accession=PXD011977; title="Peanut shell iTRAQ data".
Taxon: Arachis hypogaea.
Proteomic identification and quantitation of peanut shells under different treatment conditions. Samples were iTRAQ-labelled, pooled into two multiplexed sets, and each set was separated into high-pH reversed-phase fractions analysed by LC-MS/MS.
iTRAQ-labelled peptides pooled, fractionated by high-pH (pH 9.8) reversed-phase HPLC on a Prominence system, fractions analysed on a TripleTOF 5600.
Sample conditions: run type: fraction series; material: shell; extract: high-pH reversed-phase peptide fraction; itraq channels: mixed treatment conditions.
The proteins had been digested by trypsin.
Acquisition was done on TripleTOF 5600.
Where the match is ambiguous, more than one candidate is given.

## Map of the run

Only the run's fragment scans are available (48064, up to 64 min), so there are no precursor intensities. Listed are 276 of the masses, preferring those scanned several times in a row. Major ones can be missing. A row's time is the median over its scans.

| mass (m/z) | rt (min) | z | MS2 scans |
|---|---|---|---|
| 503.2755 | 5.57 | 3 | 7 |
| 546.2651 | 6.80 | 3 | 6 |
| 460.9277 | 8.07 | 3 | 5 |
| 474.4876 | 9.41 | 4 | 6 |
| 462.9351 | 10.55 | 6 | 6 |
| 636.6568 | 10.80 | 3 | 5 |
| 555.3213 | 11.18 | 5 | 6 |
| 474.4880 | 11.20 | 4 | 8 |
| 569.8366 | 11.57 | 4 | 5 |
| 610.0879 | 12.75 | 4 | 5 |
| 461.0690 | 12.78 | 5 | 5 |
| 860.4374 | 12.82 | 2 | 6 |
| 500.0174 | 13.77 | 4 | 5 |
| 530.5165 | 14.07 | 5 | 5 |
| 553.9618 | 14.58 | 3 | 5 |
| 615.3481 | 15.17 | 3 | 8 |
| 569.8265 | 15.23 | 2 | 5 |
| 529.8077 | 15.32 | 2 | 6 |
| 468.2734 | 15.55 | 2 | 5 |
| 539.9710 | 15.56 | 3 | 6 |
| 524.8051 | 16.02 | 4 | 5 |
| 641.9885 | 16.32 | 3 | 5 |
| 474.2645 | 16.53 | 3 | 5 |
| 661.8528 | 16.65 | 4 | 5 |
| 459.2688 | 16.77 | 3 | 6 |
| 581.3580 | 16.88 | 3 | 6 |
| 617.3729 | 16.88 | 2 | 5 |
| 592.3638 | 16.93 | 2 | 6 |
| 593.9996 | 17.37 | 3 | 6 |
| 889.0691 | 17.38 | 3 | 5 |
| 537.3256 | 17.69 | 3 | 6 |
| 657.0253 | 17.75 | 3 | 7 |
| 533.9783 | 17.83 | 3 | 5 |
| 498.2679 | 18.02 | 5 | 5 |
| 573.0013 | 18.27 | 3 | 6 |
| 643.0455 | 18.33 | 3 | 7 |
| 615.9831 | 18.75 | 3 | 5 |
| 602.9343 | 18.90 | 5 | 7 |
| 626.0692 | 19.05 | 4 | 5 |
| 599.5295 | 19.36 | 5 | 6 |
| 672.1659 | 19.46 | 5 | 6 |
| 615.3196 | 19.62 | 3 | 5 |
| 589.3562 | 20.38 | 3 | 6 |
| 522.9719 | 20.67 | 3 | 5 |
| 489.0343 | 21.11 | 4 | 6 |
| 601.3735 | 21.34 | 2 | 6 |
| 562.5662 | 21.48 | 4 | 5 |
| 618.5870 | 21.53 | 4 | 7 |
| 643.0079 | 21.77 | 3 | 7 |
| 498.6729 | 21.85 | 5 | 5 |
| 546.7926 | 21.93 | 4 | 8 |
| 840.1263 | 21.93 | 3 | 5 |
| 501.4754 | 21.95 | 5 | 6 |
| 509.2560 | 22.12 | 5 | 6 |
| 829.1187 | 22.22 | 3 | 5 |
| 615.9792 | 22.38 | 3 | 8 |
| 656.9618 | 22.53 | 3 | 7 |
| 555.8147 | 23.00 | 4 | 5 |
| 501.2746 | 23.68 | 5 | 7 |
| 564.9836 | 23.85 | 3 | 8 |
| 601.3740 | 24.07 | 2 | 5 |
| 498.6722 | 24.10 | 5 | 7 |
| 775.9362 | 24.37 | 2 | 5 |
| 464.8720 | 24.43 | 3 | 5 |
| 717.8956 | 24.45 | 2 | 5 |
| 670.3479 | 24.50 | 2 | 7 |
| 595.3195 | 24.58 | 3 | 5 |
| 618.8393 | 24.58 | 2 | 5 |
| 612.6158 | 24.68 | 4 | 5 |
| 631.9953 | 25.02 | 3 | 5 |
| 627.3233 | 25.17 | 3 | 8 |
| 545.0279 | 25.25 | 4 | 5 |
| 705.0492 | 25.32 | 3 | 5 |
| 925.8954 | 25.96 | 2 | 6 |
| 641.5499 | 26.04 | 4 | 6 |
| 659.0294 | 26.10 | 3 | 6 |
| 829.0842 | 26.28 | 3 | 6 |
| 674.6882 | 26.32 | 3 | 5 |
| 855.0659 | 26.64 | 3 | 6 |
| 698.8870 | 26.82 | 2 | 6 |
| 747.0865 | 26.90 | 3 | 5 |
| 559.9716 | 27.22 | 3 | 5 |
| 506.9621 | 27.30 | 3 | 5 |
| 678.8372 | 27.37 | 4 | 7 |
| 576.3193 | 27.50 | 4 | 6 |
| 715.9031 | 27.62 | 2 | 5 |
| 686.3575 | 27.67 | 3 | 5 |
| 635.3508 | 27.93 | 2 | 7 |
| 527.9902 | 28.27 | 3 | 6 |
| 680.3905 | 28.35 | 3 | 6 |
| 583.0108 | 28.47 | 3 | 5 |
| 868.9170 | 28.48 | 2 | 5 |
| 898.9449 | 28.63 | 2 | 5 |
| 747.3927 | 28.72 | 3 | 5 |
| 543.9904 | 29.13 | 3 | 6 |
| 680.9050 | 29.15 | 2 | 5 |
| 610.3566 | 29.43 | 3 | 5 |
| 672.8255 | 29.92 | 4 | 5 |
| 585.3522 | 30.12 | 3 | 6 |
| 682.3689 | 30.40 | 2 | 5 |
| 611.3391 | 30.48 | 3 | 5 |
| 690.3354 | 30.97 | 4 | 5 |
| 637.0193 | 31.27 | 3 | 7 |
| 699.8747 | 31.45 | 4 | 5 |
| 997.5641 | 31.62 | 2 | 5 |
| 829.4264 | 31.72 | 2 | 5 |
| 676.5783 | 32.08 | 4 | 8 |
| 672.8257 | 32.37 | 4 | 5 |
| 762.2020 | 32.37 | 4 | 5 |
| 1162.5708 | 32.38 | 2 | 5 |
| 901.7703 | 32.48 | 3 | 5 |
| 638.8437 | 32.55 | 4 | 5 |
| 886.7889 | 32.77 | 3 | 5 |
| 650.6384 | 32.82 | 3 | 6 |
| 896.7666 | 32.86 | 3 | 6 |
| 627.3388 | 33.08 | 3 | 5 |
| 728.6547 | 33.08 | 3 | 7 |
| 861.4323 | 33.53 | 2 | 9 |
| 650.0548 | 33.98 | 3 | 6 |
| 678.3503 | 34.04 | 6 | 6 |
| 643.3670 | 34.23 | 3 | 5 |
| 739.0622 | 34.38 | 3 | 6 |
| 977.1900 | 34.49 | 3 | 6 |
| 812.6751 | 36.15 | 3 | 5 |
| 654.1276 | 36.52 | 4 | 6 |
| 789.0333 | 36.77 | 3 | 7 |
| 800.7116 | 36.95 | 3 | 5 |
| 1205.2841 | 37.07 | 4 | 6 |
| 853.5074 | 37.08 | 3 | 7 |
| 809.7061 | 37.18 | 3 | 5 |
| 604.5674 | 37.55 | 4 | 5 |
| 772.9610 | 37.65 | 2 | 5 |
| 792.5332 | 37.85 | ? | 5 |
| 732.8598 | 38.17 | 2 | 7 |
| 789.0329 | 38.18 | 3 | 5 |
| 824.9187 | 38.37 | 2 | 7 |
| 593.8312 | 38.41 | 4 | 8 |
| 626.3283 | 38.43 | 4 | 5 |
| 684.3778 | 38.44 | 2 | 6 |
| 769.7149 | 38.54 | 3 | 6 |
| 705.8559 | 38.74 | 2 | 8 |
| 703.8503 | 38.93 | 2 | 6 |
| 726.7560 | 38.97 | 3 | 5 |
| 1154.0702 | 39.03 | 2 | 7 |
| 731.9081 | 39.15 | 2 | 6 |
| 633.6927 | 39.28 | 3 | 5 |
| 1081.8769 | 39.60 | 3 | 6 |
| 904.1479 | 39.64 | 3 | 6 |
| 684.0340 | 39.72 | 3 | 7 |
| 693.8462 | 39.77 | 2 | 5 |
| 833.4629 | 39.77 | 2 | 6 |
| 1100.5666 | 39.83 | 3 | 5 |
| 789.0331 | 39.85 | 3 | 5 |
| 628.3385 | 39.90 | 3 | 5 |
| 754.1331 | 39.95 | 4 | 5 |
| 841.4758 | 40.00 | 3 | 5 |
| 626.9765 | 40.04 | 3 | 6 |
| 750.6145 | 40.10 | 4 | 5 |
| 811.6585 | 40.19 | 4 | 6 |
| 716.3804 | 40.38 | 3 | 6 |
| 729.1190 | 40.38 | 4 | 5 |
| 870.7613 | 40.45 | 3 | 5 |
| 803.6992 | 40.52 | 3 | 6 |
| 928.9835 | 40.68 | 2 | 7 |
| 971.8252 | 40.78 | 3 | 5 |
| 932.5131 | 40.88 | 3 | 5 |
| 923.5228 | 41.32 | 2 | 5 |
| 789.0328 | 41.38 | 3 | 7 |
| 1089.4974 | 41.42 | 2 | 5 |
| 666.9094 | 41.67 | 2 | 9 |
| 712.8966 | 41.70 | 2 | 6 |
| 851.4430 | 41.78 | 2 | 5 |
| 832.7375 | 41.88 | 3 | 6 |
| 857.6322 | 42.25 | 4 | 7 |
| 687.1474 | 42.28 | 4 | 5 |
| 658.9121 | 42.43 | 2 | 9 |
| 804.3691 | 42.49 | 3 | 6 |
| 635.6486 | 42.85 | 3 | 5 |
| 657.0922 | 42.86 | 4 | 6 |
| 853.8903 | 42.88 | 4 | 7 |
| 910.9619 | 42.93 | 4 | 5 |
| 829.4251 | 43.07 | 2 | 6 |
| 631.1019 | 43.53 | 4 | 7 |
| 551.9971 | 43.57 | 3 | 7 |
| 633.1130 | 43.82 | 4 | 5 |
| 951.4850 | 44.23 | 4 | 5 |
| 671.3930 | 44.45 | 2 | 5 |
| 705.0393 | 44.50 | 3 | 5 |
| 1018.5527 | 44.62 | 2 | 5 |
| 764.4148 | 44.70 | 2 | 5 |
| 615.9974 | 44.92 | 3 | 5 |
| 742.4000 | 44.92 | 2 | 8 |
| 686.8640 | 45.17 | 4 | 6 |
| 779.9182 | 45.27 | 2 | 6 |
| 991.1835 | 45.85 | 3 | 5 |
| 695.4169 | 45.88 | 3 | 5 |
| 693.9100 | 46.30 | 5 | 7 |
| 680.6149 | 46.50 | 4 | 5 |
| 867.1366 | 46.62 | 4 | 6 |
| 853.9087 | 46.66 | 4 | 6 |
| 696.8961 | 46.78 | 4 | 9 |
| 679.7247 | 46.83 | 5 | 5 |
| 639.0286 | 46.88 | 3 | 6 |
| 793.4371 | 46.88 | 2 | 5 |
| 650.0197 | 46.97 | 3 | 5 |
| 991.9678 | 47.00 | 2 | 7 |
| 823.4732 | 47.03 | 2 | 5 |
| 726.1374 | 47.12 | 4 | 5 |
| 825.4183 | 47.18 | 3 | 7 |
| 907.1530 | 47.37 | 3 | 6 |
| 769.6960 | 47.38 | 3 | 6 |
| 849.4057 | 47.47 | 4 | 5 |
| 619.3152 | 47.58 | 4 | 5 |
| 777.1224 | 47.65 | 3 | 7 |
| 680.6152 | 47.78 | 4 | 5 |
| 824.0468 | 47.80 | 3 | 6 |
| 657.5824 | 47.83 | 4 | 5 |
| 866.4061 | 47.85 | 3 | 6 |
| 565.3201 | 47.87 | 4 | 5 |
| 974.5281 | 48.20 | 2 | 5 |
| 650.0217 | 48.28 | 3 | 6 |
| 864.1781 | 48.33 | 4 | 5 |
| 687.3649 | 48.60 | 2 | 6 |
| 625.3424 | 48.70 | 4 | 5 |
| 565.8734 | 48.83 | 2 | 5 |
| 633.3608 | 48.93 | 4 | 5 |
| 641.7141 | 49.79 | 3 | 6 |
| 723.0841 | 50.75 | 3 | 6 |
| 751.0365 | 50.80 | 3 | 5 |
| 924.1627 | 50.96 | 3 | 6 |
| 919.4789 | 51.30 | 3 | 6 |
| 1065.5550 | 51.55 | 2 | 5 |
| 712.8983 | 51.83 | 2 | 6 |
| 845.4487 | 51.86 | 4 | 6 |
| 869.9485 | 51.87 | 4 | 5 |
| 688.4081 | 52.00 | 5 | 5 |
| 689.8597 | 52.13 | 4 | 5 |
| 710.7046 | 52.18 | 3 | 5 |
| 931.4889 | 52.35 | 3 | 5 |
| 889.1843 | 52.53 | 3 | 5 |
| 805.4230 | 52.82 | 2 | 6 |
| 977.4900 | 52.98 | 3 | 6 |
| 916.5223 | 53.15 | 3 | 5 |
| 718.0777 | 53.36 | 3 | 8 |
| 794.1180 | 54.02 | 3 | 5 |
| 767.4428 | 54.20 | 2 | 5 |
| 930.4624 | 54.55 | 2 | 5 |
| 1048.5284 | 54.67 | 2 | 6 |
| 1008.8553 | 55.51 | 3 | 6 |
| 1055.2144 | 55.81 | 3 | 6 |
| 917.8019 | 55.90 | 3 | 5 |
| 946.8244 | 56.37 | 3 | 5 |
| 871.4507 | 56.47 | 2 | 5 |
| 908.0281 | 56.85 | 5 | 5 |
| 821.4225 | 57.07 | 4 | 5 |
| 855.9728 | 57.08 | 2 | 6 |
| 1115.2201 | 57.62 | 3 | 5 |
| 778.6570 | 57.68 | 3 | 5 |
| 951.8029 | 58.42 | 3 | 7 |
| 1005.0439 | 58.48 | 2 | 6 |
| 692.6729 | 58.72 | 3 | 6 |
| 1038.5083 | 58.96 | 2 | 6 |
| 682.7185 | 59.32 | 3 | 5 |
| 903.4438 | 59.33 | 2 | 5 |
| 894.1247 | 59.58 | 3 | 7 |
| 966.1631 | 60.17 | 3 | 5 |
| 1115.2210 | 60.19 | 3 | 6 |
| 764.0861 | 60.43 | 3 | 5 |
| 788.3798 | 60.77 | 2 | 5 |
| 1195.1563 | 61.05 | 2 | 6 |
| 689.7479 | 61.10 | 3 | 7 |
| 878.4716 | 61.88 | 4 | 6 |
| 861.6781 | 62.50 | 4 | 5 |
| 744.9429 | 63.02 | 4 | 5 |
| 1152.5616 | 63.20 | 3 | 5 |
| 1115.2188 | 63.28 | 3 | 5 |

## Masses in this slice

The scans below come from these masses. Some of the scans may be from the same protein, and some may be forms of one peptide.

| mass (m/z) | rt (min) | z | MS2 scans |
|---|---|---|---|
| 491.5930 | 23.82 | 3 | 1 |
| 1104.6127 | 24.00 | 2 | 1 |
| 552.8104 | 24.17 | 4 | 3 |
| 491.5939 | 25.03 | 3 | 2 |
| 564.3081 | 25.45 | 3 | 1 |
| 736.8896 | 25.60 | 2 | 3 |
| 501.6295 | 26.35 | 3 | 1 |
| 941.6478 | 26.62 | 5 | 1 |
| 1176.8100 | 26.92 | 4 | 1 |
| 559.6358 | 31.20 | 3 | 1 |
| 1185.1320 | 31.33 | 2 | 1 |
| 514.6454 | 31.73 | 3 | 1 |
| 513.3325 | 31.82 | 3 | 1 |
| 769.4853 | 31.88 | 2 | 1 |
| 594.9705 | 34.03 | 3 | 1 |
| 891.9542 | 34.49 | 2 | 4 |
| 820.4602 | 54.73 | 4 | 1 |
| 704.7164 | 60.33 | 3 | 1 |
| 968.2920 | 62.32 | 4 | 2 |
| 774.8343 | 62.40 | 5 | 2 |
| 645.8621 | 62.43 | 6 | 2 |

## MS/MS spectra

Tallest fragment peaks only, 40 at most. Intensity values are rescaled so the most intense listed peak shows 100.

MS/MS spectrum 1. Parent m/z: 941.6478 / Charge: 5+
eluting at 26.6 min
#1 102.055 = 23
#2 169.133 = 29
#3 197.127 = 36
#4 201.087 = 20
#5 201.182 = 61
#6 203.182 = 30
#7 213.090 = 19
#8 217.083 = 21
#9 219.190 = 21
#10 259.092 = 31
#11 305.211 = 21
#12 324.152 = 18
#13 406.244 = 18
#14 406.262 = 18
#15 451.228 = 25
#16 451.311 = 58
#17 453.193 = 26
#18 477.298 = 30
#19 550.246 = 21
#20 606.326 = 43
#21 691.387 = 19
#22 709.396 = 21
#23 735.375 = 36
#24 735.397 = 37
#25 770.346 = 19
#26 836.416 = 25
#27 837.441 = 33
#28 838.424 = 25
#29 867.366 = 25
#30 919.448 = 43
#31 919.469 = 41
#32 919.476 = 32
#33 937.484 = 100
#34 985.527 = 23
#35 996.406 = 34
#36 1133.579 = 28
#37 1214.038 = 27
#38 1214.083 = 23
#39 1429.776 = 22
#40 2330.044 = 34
Ions assigned:
mz,ion
451.311,y1
709.396,y3
838.424,y4
985.527,y5
2330.044,y18
1214.038,y19(2+)
406.262,b1
477.298,b2
606.326,b3
735.375,b4
836.416,b5
937.484,b6
1133.579,b8
691.387,y3-H2O
919.469,b6-H2O
1429.776,b12-H2O
324.152,internal PPE
453.193,internal PPEE
550.246,internal PPPEE
102.055,immonium E
305.211,whole tag
Candidate peptides: {"[+304.2054]-TAEETTPVAATAAEESSEVVPPPEESTEEQSSGSFEEEK[+304.2054]": "90%"}
Protein: Cytochrome c oxidase subunit 6b-1 (Ahy_A07g036428, A0A445CG57)

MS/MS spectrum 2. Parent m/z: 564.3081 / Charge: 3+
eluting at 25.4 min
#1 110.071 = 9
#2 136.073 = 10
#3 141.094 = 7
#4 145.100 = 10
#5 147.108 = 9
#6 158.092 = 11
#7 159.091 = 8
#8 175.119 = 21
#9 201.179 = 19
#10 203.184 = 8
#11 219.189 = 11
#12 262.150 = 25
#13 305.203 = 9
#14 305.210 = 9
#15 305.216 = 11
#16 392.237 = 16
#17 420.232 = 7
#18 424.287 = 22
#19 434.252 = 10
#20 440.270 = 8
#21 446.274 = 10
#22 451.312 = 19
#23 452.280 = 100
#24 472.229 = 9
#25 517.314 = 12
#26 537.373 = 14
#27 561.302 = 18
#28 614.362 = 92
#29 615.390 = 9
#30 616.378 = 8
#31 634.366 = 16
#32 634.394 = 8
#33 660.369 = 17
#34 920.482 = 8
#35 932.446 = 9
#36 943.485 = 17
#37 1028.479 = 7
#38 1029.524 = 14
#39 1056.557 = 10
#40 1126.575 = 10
Ions assigned: none made
Candidate peptides: unidentified

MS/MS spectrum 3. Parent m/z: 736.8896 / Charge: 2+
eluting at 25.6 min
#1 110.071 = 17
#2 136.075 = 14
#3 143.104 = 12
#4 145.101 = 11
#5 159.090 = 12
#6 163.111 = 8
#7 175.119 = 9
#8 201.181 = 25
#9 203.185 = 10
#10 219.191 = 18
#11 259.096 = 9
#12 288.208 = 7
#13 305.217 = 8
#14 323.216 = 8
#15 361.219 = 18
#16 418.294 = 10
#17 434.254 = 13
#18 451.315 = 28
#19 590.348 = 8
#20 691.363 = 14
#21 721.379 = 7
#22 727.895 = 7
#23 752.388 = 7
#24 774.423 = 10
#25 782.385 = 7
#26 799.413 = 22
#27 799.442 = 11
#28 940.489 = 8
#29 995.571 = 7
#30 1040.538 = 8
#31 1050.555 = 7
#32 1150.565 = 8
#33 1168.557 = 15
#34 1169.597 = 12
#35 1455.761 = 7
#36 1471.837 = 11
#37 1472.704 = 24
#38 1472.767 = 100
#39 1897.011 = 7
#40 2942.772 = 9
Ions assigned:
mz,ion
175.119,y1
361.219,y3
752.388,y6
434.254,b1
590.348,b3
721.379,b4
727.895,prec-H2O(2+)
1472.767,prec
136.075,immonium Y
Candidate peptides: {"[+304.2054]-EVGMYLDVSR": "99%"}
Protein: Glucose-6-phosphate isomerase (Ahy_A08g038524, A0A445BTQ1)

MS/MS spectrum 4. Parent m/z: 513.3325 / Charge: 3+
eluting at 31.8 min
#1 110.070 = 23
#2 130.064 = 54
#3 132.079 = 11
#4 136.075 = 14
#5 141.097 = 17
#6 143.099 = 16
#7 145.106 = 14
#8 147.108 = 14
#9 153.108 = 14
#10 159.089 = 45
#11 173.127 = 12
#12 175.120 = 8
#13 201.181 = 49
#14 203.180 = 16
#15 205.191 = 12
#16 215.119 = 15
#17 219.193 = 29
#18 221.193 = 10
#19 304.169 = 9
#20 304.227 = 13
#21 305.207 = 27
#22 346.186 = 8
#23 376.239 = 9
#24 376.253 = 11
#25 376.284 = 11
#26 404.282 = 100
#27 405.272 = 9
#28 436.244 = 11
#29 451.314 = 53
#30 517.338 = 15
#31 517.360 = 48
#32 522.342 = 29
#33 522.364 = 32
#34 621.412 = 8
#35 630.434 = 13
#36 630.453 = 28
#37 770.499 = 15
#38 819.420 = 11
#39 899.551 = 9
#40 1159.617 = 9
Ions assigned:
mz,ion
451.314,y1
522.364,y2
621.412,y3
404.282,b1
517.360,b2
630.453,b3
899.551,b5-H2O
376.284,a1
159.089,immonium W
Candidate peptides: {"[+304.2054]-VIIWTVAK[+304.2054]": "98%"}
Protein: Phosphatidate cytidylyltransferase (Ahy_A07g031246, A0A445C3C3)

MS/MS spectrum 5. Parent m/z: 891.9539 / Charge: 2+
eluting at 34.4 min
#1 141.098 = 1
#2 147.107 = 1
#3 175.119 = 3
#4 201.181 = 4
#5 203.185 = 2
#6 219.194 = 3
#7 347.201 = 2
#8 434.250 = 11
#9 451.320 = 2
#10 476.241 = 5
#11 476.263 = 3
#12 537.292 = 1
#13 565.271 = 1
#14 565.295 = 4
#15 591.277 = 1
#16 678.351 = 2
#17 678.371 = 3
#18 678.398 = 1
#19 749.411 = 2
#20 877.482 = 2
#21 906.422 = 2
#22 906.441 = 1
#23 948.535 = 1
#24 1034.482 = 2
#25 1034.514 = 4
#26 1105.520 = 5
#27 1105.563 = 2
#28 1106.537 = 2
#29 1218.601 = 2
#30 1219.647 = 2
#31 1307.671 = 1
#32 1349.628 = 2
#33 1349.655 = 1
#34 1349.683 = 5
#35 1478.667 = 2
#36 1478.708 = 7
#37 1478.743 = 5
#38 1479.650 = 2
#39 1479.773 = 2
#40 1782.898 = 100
Ions assigned:
mz,ion
175.119,y1
347.201,y3
476.241,y4
591.277,y5
906.441,y8
1034.482,y10
1105.520,y11
1218.601,y12
1349.655,y13
434.250,b1
565.295,b2
678.371,b3
749.411,b4
877.482,b6
1307.671,b10
537.292,a2
1782.898,prec
Candidate peptides: {"[+304.2054]-EMLAGAALMDEATR": "99%"}
Protein: Glucose-6-phosphate isomerase (Ahy_A08g038524, A0A445BTQ1)

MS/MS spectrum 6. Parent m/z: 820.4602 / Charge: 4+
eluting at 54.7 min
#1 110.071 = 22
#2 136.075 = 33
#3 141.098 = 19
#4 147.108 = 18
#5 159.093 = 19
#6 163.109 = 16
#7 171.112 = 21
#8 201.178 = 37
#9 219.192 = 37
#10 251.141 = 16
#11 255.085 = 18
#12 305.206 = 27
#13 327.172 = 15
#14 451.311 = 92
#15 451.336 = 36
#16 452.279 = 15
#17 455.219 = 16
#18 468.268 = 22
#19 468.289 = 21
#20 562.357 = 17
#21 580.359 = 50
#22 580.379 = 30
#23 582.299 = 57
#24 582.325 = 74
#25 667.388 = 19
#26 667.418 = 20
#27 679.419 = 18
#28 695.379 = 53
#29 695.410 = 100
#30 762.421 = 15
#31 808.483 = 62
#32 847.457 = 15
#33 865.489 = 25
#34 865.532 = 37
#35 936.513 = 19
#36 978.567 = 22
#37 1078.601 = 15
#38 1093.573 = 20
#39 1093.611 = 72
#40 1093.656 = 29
Ions assigned:
mz,ion
451.311,y1
580.359,y2
679.419,y3
936.513,y6
468.268,b1
582.325,b2
695.410,b3
808.483,b4
865.489,b5
978.567,b6
1093.611,b7
562.357,y2-H2O
667.418,a3
171.112,internal IG
455.219,internal PTQQ
110.071,immonium H
136.075,immonium Y
Candidate peptides: {"[+304.2054]-YNLIGLDPTQQFLLHIATGAEVEK[+304.2054]": "90%"}
Protein: Translation initiation factor eIF2B subunit gamma (Ahy_B03g061727, A0A444ZRN4)

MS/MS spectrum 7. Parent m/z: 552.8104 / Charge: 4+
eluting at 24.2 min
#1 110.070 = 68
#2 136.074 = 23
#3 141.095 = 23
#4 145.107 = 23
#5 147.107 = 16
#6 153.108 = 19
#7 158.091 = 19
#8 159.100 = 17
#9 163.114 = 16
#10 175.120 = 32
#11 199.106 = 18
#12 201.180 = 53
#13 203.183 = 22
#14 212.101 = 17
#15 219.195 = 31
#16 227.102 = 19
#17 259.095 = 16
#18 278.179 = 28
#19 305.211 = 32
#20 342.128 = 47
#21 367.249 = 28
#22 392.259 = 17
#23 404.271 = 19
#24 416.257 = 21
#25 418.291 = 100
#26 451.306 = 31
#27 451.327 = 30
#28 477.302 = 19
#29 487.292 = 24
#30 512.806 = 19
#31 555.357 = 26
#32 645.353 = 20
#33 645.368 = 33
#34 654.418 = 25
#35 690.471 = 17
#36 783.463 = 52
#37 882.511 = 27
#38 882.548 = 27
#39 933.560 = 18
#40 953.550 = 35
Ions assigned:
mz,ion
175.120,y1
416.257,y4
487.292,y5
645.368,y7
418.291,b1
555.357,b2
278.179,b2(2+)
654.418,b3
783.463,b4
882.548,b5
953.550,b6
512.806,b7(2+)
158.091,y1-NH3
199.106,internal PE-CO
227.102,internal PE
342.128,internal PED
110.070,immonium H
305.211,whole tag
Candidate peptides: {"[+304.2054]-LHVEVAAVPEDVGTAGAIR": "99%"}
Protein: Translation initiation factor eIF2B subunit gamma (Ahy_B03g061727, A0A444ZRN4)

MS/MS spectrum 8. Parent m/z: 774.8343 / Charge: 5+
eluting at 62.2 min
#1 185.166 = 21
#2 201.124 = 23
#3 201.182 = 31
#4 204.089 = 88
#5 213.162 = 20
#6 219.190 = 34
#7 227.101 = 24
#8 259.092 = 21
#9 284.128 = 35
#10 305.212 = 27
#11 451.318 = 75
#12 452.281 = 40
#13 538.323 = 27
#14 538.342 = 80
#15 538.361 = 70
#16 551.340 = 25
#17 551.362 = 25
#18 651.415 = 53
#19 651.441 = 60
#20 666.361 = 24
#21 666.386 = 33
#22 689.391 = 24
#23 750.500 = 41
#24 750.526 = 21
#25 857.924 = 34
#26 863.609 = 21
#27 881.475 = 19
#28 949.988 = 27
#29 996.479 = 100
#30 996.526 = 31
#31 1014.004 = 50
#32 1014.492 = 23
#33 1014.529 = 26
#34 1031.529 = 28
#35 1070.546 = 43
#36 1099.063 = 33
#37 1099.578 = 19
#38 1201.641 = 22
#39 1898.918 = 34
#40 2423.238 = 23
Ions assigned:
mz,ion
451.318,y1
538.342,y2
651.441,y3
750.500,y4
452.281,b1
551.340,b2
666.386,b3
881.475,b5
996.479,b6
857.924,b13(2+)
1898.918,b15
949.988,b15(2+)
1014.004,b16(2+)
1070.546,b17(2+)
1099.063,b18(2+)
2423.238,b20
185.166,internal LV-CO
201.124,internal IS
213.162,internal LV
227.101,internal PE
305.212,whole tag
Candidate peptides: {"[+304.2054]-FVDNTDPAGIDHQIAQLGPELASTLVIVISK[+304.2054]": "99%"}
Protein: Glucose-6-phosphate isomerase (Ahy_A08g038524, A0A445BTQ1)

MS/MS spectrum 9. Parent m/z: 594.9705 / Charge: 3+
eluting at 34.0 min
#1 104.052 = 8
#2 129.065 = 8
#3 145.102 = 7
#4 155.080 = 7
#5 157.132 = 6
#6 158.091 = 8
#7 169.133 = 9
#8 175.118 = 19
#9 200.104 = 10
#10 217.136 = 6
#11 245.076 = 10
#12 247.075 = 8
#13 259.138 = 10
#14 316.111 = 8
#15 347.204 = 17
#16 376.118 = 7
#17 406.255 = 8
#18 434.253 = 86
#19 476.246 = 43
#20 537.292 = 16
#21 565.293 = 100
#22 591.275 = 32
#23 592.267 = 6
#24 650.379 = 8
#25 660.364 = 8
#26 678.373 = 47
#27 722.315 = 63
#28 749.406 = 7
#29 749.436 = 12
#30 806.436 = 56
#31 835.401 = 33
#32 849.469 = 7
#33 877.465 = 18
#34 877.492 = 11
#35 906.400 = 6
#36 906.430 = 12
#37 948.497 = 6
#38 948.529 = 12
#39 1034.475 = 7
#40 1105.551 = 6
Same neutral mass as scan 5, in a different charge state and at about the same time. Recurring here: that scan's b4, b6, y1, y3, y4, y5, y8 and y10.
Ions assigned:
mz,ion
175.118,y1
347.204,y3
476.246,y4
591.275,y5
722.315,y6
835.401,y7
906.430,y8
1034.475,y10
1105.551,y11
434.253,b1
565.293,b2
678.373,b3
749.406,b4
806.436,b5
877.465,b6
948.497,b7
158.091,y1-NH3
259.138,y2-NH3
660.364,b3-H2O
406.255,a1
537.292,a2
650.379,a3
129.065,internal AG
200.104,internal AGA
245.076,internal DE
247.075,internal MD
316.111,internal DEA
376.118,internal MDE
104.052,immonium M
Candidate peptides: {"[+304.2054]-EMLAGAALMDEATR": "99%"}
Protein: Glucose-6-phosphate isomerase (Ahy_A08g038524, A0A445BTQ1)

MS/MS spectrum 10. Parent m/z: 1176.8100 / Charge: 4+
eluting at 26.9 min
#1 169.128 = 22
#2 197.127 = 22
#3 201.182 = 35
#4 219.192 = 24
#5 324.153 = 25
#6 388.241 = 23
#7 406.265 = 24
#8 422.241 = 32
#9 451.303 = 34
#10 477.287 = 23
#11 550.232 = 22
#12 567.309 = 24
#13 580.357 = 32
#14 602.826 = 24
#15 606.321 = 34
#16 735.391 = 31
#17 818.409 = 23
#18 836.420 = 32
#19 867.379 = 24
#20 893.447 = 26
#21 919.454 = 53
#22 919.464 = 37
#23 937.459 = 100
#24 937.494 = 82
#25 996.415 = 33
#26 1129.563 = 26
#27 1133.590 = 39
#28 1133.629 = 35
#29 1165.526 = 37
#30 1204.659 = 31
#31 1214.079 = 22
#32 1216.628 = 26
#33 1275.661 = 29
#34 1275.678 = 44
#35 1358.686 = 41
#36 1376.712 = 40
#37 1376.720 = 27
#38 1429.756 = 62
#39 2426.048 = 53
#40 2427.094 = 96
Same neutral mass as scan 1, at another charge and at about the same time. The peaks in common include that scan's b1, b4, b5, b6 and b8.
Ions assigned:
mz,ion
580.357,y2
1129.563,y7
1165.526,y18(2+)
2427.094,y19
406.265,b1
735.391,b4
836.420,b5
937.494,b6
1133.590,b8
1204.659,b9
1275.678,b10
1376.720,b11
818.409,b5-H2O
919.464,b6-H2O
1358.686,b11-H2O
1429.756,b12-H2O
197.127,internal PV
324.153,internal PPE
Candidate peptides: {"[+304.2054]-TAEETTPVAATAAEESSEVVPPPEESTEEQSSGSFEEEK[+304.2054]": "90%"}
Protein: Cytochrome c oxidase subunit 6b-1 (Ahy_A07g036428, A0A445CG57)

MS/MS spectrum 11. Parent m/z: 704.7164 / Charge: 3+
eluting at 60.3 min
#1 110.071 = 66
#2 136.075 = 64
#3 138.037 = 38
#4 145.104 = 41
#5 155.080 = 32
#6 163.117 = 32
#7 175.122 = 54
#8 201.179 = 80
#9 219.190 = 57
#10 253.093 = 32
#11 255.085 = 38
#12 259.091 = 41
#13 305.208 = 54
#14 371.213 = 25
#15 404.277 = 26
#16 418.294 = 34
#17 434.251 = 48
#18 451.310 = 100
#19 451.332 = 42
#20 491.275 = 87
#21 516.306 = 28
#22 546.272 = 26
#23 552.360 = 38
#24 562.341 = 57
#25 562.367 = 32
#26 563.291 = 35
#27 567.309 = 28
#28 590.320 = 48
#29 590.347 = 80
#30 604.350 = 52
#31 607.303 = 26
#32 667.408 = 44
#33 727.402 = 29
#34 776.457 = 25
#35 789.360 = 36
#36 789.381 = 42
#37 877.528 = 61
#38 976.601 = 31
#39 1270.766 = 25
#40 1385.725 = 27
Ions assigned:
mz,ion
175.122,y1
516.306,y4
776.457,y6
877.528,y7
976.601,y8
1385.725,y11
434.251,b1
491.275,b2
590.347,b3
727.402,b4
562.341,a3
110.071,immonium H
Candidate peptides: {"[+304.2054]-EGVHN[+0.9840]FFVTFIEVLR": "90%"}
Protein: Glucose-6-phosphate isomerase (Ahy_A08g038524, A0A445BTQ1)

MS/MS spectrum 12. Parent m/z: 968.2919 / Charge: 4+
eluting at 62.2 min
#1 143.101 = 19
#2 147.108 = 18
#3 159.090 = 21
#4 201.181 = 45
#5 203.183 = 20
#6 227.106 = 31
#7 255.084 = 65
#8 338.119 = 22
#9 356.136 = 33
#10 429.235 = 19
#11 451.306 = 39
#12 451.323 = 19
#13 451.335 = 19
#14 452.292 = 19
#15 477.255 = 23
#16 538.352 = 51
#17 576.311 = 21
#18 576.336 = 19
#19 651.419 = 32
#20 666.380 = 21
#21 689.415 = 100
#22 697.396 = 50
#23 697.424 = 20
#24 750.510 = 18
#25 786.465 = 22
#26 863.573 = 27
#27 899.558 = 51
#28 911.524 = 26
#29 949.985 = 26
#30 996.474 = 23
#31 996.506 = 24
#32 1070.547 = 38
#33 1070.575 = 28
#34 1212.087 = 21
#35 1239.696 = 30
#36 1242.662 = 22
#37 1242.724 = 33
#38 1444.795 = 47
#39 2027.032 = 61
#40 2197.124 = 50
Same neutral mass as scan 8, in a different charge state and at about the same time. Recurring here: scan 8's b3, b15(2+), b17(2+), y1, y2 and y4.
Ions assigned:
mz,ion
451.323,y1
538.352,y2
750.510,y4
863.573,y5
666.380,b3
996.506,b6
949.985,b15(2+)
2027.032,b16
1070.547,b17(2+)
2197.124,b18
1212.087,b20(2+)
Candidate peptides: {"[+304.2054]-FVDNTDPAGIDHQIAQLGPELASTLVIVISK[+304.2054]": "90%"}
Protein: Glucose-6-phosphate isomerase (Ahy_A08g038524, A0A445BTQ1)

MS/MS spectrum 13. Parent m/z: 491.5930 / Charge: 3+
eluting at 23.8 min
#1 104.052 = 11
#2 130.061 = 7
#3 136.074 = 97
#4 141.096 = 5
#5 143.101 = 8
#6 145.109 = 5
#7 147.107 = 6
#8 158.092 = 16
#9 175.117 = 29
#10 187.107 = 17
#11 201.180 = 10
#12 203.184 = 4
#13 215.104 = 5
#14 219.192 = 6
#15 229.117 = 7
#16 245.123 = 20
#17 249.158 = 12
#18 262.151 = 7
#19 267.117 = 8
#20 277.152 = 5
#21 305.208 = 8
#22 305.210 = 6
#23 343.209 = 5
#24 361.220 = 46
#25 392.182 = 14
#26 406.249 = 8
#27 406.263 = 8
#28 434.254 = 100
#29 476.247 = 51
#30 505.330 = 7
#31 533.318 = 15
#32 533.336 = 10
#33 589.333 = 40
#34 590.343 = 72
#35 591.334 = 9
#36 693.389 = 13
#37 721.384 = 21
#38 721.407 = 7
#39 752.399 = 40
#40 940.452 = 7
The same neutral mass as scan 3, in a different charge state, but 2 min earlier. Shared peaks include scan 3's b1, b3, b4, y1, y3 and y6.
Ions assigned:
mz,ion
175.117,y1
262.151,y2
361.220,y3
476.247,y4
589.333,y5
752.399,y6
940.452,y8
434.254,b1
533.318,b2
590.343,b3
721.384,b4
158.092,y1-NH3
245.123,y2-NH3
343.209,y3-H2O
406.263,a1
505.330,a2
693.389,a4
187.107,internal VS
215.104,internal DV
229.117,internal LD
249.158,internal YL-CO
277.152,internal YL
392.182,internal YLD
104.052,immonium M
136.074,immonium Y
305.210,whole tag
Candidate peptides: {"[+304.2054]-EVGMYLDVSR": "99%"}
Protein: Glucose-6-phosphate isomerase (Ahy_A08g038524, A0A445BTQ1)

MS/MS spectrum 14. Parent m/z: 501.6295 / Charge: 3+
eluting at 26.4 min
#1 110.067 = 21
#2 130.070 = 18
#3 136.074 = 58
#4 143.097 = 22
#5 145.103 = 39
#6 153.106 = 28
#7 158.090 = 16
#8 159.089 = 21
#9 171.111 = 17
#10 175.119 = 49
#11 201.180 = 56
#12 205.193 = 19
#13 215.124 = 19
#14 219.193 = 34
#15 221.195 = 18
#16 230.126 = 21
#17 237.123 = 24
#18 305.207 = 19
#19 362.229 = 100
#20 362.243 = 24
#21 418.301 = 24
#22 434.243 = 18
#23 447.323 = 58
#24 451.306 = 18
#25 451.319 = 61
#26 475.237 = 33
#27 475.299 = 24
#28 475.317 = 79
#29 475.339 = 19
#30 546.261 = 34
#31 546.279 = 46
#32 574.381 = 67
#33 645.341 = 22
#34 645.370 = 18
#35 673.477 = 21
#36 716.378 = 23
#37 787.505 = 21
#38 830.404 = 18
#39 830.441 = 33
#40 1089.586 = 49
Ions assigned:
mz,ion
175.119,y1
475.237,y3
546.279,y4
645.341,y5
716.378,y6
830.441,y7
362.229,b1
475.317,b2
574.381,b3
787.505,b5
158.090,y1-NH3
447.323,a2
171.111,internal AV
159.089,immonium W
Candidate peptides: {"[+304.2054]-GLVVNAVAWNR": "99%"}
Protein: Uncharacterized protein (Ahy_B08g093587, A0A444Y6F5)

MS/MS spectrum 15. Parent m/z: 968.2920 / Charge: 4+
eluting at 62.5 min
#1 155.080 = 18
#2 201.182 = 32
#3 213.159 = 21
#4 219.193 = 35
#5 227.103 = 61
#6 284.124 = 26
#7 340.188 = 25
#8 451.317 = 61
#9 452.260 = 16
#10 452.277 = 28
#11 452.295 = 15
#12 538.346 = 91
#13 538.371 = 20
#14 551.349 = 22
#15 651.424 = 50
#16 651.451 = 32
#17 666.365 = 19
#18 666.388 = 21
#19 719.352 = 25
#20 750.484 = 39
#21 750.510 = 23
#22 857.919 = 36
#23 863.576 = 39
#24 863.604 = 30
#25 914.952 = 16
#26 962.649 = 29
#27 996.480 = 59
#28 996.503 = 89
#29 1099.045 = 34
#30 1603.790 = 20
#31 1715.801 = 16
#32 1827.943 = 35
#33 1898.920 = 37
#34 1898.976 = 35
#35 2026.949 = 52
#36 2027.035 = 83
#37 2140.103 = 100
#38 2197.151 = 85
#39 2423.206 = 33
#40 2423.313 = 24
Same precursor as scan 12 and at about the same time. The peaks in common include scan 12's b3, b6, b16, b18, y1, y2, y4 and y5.
Ions assigned:
mz,ion
451.317,y1
538.346,y2
651.424,y3
750.510,y4
863.576,y5
962.649,y6
538.371,y7(2+)
452.277,b1
551.349,b2
666.365,b3
996.503,b6
857.919,b13(2+)
1827.943,b14
1898.976,b15
2027.035,b16
2140.103,b17
2197.151,b18
1099.045,b18(2+)
2423.206,b20
155.080,internal GP
213.159,internal LV
227.103,internal PE
284.124,internal DPA
340.188,internal PEL
Candidate peptides: {"[+304.2054]-FVDNTDPAGIDHQIAQLGPELASTLVIVISK[+304.2054]": "99%"}
Protein: Glucose-6-phosphate isomerase (Ahy_A08g038524, A0A445BTQ1)

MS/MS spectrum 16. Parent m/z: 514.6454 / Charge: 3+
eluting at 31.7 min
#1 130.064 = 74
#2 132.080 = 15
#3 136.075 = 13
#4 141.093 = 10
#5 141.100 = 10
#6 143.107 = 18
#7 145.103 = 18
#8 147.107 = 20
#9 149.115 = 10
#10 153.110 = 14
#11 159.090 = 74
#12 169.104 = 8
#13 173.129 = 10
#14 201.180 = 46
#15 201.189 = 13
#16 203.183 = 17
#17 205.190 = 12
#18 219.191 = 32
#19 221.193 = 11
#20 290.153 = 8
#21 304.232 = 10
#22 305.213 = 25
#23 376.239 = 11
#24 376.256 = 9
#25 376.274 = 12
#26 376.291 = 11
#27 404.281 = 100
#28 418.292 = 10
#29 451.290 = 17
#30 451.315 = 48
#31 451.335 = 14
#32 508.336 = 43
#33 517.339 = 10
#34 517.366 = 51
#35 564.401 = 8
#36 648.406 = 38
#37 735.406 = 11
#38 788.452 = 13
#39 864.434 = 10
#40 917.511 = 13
Ions assigned:
mz,ion
451.315,y1
508.336,y2
404.281,b1
517.366,b2
648.406,b3
376.291,a1
159.090,immonium W
305.213,whole tag
Candidate peptides: {"[+304.2054]-VIMWTVGK[+304.2054]": "99%"}
Protein: a variant or close relative of Phosphatidate cytidylyltransferase (Ahy_A07g031246, A0A445C3C3)

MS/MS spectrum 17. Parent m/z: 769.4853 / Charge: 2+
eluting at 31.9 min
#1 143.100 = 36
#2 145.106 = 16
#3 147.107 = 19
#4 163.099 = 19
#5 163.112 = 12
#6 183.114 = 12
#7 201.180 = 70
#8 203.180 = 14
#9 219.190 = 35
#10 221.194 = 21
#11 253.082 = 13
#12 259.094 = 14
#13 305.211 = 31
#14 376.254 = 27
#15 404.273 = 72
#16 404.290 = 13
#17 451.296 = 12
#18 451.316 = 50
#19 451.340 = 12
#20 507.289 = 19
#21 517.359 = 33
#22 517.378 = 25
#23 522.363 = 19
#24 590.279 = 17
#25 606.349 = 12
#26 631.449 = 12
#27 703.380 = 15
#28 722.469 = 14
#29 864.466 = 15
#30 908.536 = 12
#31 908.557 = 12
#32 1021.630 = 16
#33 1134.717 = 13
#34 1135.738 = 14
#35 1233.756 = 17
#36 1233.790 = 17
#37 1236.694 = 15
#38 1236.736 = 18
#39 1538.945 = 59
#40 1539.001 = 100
Ions assigned:
mz,ion
451.316,y1
722.469,y4
908.557,y5
1021.630,y6
1134.717,y7
517.359,b2
305.211,whole tag
Candidate peptides: {"[+304.2054]-VIIWTVAK[+304.2054]": "90%"}
Protein: Phosphatidate cytidylyltransferase (Ahy_A07g031246, A0A445C3C3)

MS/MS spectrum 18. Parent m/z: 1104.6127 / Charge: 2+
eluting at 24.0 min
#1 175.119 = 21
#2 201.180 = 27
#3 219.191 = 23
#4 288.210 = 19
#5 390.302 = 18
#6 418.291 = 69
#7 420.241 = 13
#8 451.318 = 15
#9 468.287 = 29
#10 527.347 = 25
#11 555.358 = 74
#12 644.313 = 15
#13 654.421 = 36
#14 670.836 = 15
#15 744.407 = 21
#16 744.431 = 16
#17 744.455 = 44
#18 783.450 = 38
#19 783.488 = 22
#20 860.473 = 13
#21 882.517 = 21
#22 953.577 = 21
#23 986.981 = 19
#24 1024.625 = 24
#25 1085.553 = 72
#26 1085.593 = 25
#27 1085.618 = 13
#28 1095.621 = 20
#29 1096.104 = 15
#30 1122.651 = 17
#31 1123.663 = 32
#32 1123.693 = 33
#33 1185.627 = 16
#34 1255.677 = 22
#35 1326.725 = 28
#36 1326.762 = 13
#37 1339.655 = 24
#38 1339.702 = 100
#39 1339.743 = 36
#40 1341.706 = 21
Same neutral mass as scan 7, at another charge and at about the same time. Shared peaks include that scan's b1, b2, b3 and y1.
Ions assigned:
mz,ion
175.119,y1
744.431,y8
1085.553,y11
1255.677,y13
1326.725,y14
418.291,b1
555.358,b2
654.421,b3
953.577,b6
1024.625,b7
1123.663,b8
390.302,a1
1095.621,prec-H2O(2+)
1096.104,prec-NH3(2+)
Candidate peptides: {"[+304.2054]-LHVEVAAVPEDVGTAGAIR": "99%"}
Protein: Translation initiation factor eIF2B subunit gamma (Ahy_B03g061727, A0A444ZRN4)

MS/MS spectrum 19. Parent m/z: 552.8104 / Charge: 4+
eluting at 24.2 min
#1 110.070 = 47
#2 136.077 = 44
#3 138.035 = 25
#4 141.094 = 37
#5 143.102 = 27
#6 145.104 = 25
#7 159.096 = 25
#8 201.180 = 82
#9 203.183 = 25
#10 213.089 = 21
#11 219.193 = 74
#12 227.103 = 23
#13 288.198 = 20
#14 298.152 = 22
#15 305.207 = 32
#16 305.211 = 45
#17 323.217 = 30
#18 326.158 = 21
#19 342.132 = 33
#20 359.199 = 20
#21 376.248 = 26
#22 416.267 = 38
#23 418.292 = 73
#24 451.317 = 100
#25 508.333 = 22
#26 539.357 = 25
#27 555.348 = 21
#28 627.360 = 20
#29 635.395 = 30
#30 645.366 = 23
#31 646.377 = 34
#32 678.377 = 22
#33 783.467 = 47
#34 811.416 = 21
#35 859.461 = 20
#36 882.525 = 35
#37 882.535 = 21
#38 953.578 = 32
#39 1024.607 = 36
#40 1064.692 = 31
Same precursor as scan 7 and at about the same time. Recurring here: that scan's b1, b2, b4, b5, y4 and y7.
Ions assigned:
mz,ion
288.198,y2
416.267,y4
645.366,y7
859.461,y9
418.292,b1
555.348,b2
783.467,b4
882.535,b5
953.578,b6
1024.607,b7
627.360,y7-H2O
110.070,immonium H
305.211,whole tag
Candidate peptides: {"[+304.2054]-LHVEVAAVPEDVGTAGAIR": "99%"}
Protein: Translation initiation factor eIF2B subunit gamma (Ahy_B03g061727, A0A444ZRN4)

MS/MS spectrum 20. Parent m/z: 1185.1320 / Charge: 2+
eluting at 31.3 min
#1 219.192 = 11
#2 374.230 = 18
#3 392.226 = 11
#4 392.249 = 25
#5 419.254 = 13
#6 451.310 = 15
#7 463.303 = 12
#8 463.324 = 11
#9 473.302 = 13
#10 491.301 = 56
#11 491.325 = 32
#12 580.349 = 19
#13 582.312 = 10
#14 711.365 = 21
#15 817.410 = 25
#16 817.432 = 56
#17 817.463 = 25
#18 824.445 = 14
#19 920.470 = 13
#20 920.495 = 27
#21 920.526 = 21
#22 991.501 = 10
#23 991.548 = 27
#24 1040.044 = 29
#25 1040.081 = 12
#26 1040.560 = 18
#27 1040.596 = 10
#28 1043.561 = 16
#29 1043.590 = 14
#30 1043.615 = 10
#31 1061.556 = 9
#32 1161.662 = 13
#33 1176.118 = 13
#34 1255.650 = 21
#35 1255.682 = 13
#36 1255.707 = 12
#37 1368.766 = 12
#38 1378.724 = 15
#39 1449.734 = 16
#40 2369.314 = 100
Ions assigned:
mz,ion
451.310,y1
580.349,y2
920.495,y5
991.548,y6
1161.662,y8
392.249,b1
817.432,b5
1061.556,b7
1378.724,b10
473.302,b2-H2O
1043.561,b7-H2O
463.324,a2
1176.118,prec-H2O(2+)
Candidate peptides: {"[+304.2054]-SVPNDPFFGIAPQDEK[+304.2054]": "99%"}
Protein: Glucosidase 2 subunit beta (Ahy_B04g070545, A0A444ZHJ4)

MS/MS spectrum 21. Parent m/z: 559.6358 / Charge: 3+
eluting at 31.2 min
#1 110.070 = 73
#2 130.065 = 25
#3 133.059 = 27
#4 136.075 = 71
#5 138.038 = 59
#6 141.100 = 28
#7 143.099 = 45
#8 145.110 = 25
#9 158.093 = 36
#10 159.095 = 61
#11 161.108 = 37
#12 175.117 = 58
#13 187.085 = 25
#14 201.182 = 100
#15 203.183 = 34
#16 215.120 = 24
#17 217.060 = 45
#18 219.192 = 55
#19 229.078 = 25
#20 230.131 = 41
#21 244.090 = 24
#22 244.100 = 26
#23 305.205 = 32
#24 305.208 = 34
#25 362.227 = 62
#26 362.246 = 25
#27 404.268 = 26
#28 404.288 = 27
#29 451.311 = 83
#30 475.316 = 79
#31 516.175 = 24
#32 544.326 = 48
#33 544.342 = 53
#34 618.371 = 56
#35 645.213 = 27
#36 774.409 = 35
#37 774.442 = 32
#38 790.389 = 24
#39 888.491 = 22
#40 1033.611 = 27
Ions assigned:
mz,ion
451.311,y1
362.227,b1
Candidate peptides: {"[+304.2054]-GSELSGFEDK[+304.2054]": "15%", "[+304.2054]-GSRGVYMYRAGR": "15%", "something unlisted": "70%"}
Protein: Katanin p80 WD40 repeat-containing subunit B1 homolog (Ahy_B05g074414, A0A444YYV8), if the peptide is right

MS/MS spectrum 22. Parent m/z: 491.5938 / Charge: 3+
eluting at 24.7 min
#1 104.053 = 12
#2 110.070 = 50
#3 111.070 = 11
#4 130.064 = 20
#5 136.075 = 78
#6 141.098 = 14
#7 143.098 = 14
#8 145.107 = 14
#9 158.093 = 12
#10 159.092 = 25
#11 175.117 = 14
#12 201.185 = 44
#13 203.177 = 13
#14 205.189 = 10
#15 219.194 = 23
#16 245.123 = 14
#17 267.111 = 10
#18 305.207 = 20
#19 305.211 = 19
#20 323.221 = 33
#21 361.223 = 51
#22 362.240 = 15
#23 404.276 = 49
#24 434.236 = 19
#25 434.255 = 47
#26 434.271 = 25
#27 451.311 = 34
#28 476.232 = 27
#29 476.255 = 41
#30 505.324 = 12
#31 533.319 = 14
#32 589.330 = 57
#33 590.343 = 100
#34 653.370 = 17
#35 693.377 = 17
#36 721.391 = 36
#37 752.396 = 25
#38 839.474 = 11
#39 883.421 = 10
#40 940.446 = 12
The same precursor as scan 13. The peaks in common include that scan's b3, b4, y1, y3, y4, y5, y6 and y8.
Ions assigned:
mz,ion
175.117,y1
361.223,y3
476.255,y4
589.330,y5
752.396,y6
883.421,y7
940.446,y8
434.255,b1
533.319,b2
590.343,b3
721.391,b4
158.093,y1-NH3
245.123,y2-NH3
505.324,a2
104.053,immonium M
136.075,immonium Y
305.211,whole tag
Candidate peptides: {"[+304.2054]-EVGMYLDVSR": "99%"}
Protein: Glucose-6-phosphate isomerase (Ahy_A08g038524, A0A445BTQ1)

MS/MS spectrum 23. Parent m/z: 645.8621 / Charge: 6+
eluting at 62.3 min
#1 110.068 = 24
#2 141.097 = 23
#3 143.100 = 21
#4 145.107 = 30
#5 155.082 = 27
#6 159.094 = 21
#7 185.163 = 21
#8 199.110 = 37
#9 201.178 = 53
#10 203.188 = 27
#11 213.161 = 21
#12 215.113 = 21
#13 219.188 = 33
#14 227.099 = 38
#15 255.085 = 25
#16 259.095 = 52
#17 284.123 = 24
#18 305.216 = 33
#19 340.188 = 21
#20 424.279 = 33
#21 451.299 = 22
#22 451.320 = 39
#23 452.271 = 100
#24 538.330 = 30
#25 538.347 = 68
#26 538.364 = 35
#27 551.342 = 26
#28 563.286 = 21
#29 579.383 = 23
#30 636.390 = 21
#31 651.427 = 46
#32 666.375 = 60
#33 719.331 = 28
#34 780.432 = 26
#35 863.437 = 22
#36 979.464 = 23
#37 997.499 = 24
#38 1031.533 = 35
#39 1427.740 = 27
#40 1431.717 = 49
Same neutral mass as scan 8, at another charge and at about the same time. Shared peaks include scan 8's b1, b2, b3, y1, y2 and y3.
Ions assigned:
mz,ion
451.320,y1
538.347,y2
651.427,y3
538.364,y7(2+)
452.271,b1
551.342,b2
666.375,b3
780.432,b4
863.437,b5-H2O
979.464,b6-NH3
1431.717,b11-H2O
424.279,a1
284.123,internal DPA
110.068,immonium H
Candidate peptides: {"[+304.2054]-FVDNTDPAGIDHQIAQLGPELASTLVIVISK[+304.2054]": "60%", "something unlisted": "40%"}
Protein: Glucose-6-phosphate isomerase (Ahy_A08g038524, A0A445BTQ1), if the peptide is right

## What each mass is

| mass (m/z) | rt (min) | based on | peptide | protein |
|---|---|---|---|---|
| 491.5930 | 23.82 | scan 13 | [+304.2054]-EVGMYLDVSR | Glucose-6-phosphate isomerase (A0A445BTQ1) |
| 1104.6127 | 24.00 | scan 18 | [+304.2054]-LHVEVAAVPEDVGTAGAIR | Translation initiation factor eIF2B subunit gamma (A0A444ZRN4) |
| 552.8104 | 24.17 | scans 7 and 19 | [+304.2054]-LHVEVAAVPEDVGTAGAIR | Translation initiation factor eIF2B subunit gamma (A0A444ZRN4) |
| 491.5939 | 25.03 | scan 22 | [+304.2054]-EVGMYLDVSR | Glucose-6-phosphate isomerase (A0A445BTQ1) |
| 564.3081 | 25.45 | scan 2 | not assigned | - |
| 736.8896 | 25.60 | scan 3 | [+304.2054]-EVGMYLDVSR | Glucose-6-phosphate isomerase (A0A445BTQ1) |
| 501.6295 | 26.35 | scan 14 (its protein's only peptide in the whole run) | [+304.2054]-GLVVNAVAWNR | Uncharacterized protein (A0A444Y6F5) (rests on one peptide) |
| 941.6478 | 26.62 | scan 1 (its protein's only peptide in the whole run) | [+304.2054]-TAEETTPVAATAAEESSEVVPPPEESTEEQSSGSFEEEK[+304.2054] | Cytochrome c oxidase subunit 6b-1 (A0A445CG57) (rests on one peptide) |
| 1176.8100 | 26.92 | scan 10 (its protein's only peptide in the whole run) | [+304.2054]-TAEETTPVAATAAEESSEVVPPPEESTEEQSSGSFEEEK[+304.2054] | Cytochrome c oxidase subunit 6b-1 (A0A445CG57) (rests on one peptide) |
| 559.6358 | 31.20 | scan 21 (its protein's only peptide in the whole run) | [+304.2054]-GSELSGFEDK[+304.2054] (only a guess) | Katanin p80 WD40 repeat-containing subunit B1 homolog (A0A444YYV8), if the peptide is right (rests on one peptide) |
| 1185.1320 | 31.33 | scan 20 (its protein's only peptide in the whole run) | [+304.2054]-SVPNDPFFGIAPQDEK[+304.2054] | Glucosidase 2 subunit beta (A0A444ZHJ4) (rests on one peptide) |
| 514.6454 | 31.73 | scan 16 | [+304.2054]-VIMWTVGK[+304.2054] | a variant or close relative of Phosphatidate cytidylyltransferase (A0A445C3C3) |
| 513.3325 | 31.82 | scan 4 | [+304.2054]-VIIWTVAK[+304.2054] | Phosphatidate cytidylyltransferase (A0A445C3C3) |
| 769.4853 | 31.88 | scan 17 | [+304.2054]-VIIWTVAK[+304.2054] | Phosphatidate cytidylyltransferase (A0A445C3C3) |
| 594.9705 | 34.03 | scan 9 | [+304.2054]-EMLAGAALMDEATR | Glucose-6-phosphate isomerase (A0A445BTQ1) |
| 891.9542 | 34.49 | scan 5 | [+304.2054]-EMLAGAALMDEATR | Glucose-6-phosphate isomerase (A0A445BTQ1) |
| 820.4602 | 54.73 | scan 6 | [+304.2054]-YNLIGLDPTQQFLLHIATGAEVEK[+304.2054] | Translation initiation factor eIF2B subunit gamma (A0A444ZRN4) |
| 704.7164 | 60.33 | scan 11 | [+304.2054]-EGVHN[+0.9840]FFVTFIEVLR | Glucose-6-phosphate isomerase (A0A445BTQ1) |
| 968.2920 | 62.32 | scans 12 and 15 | [+304.2054]-FVDNTDPAGIDHQIAQLGPELASTLVIVISK[+304.2054] | Glucose-6-phosphate isomerase (A0A445BTQ1) |
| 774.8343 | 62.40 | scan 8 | [+304.2054]-FVDNTDPAGIDHQIAQLGPELASTLVIVISK[+304.2054] | Glucose-6-phosphate isomerase (A0A445BTQ1) |
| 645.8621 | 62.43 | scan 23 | [+304.2054]-FVDNTDPAGIDHQIAQLGPELASTLVIVISK[+304.2054] (uncertain) | Glucose-6-phosphate isomerase (A0A445BTQ1), if the peptide is right |

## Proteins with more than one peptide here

- Scans 3, 5, 8, 9, 11, 12, 13, 15 and 22: 4 peptides of Glucose-6-phosphate isomerase (Ahy_A08g038524, A0A445BTQ1). These scans cover residues 635-644, 765-795, 877-890 and 977-991 of its 1161 residues. Scan 23 may belong here too.
- Scans 4, 16 and 17: 2 peptides of Phosphatidate cytidylyltransferase (Ahy_A07g031246, A0A445C3C3) or of its close relatives.
- Scans 6, 7, 18 and 19: 2 peptides of Translation initiation factor eIF2B subunit gamma (Ahy_B03g061727, A0A444ZRN4). These scans cover residues 115-133 and 201-224 of its 496 residues.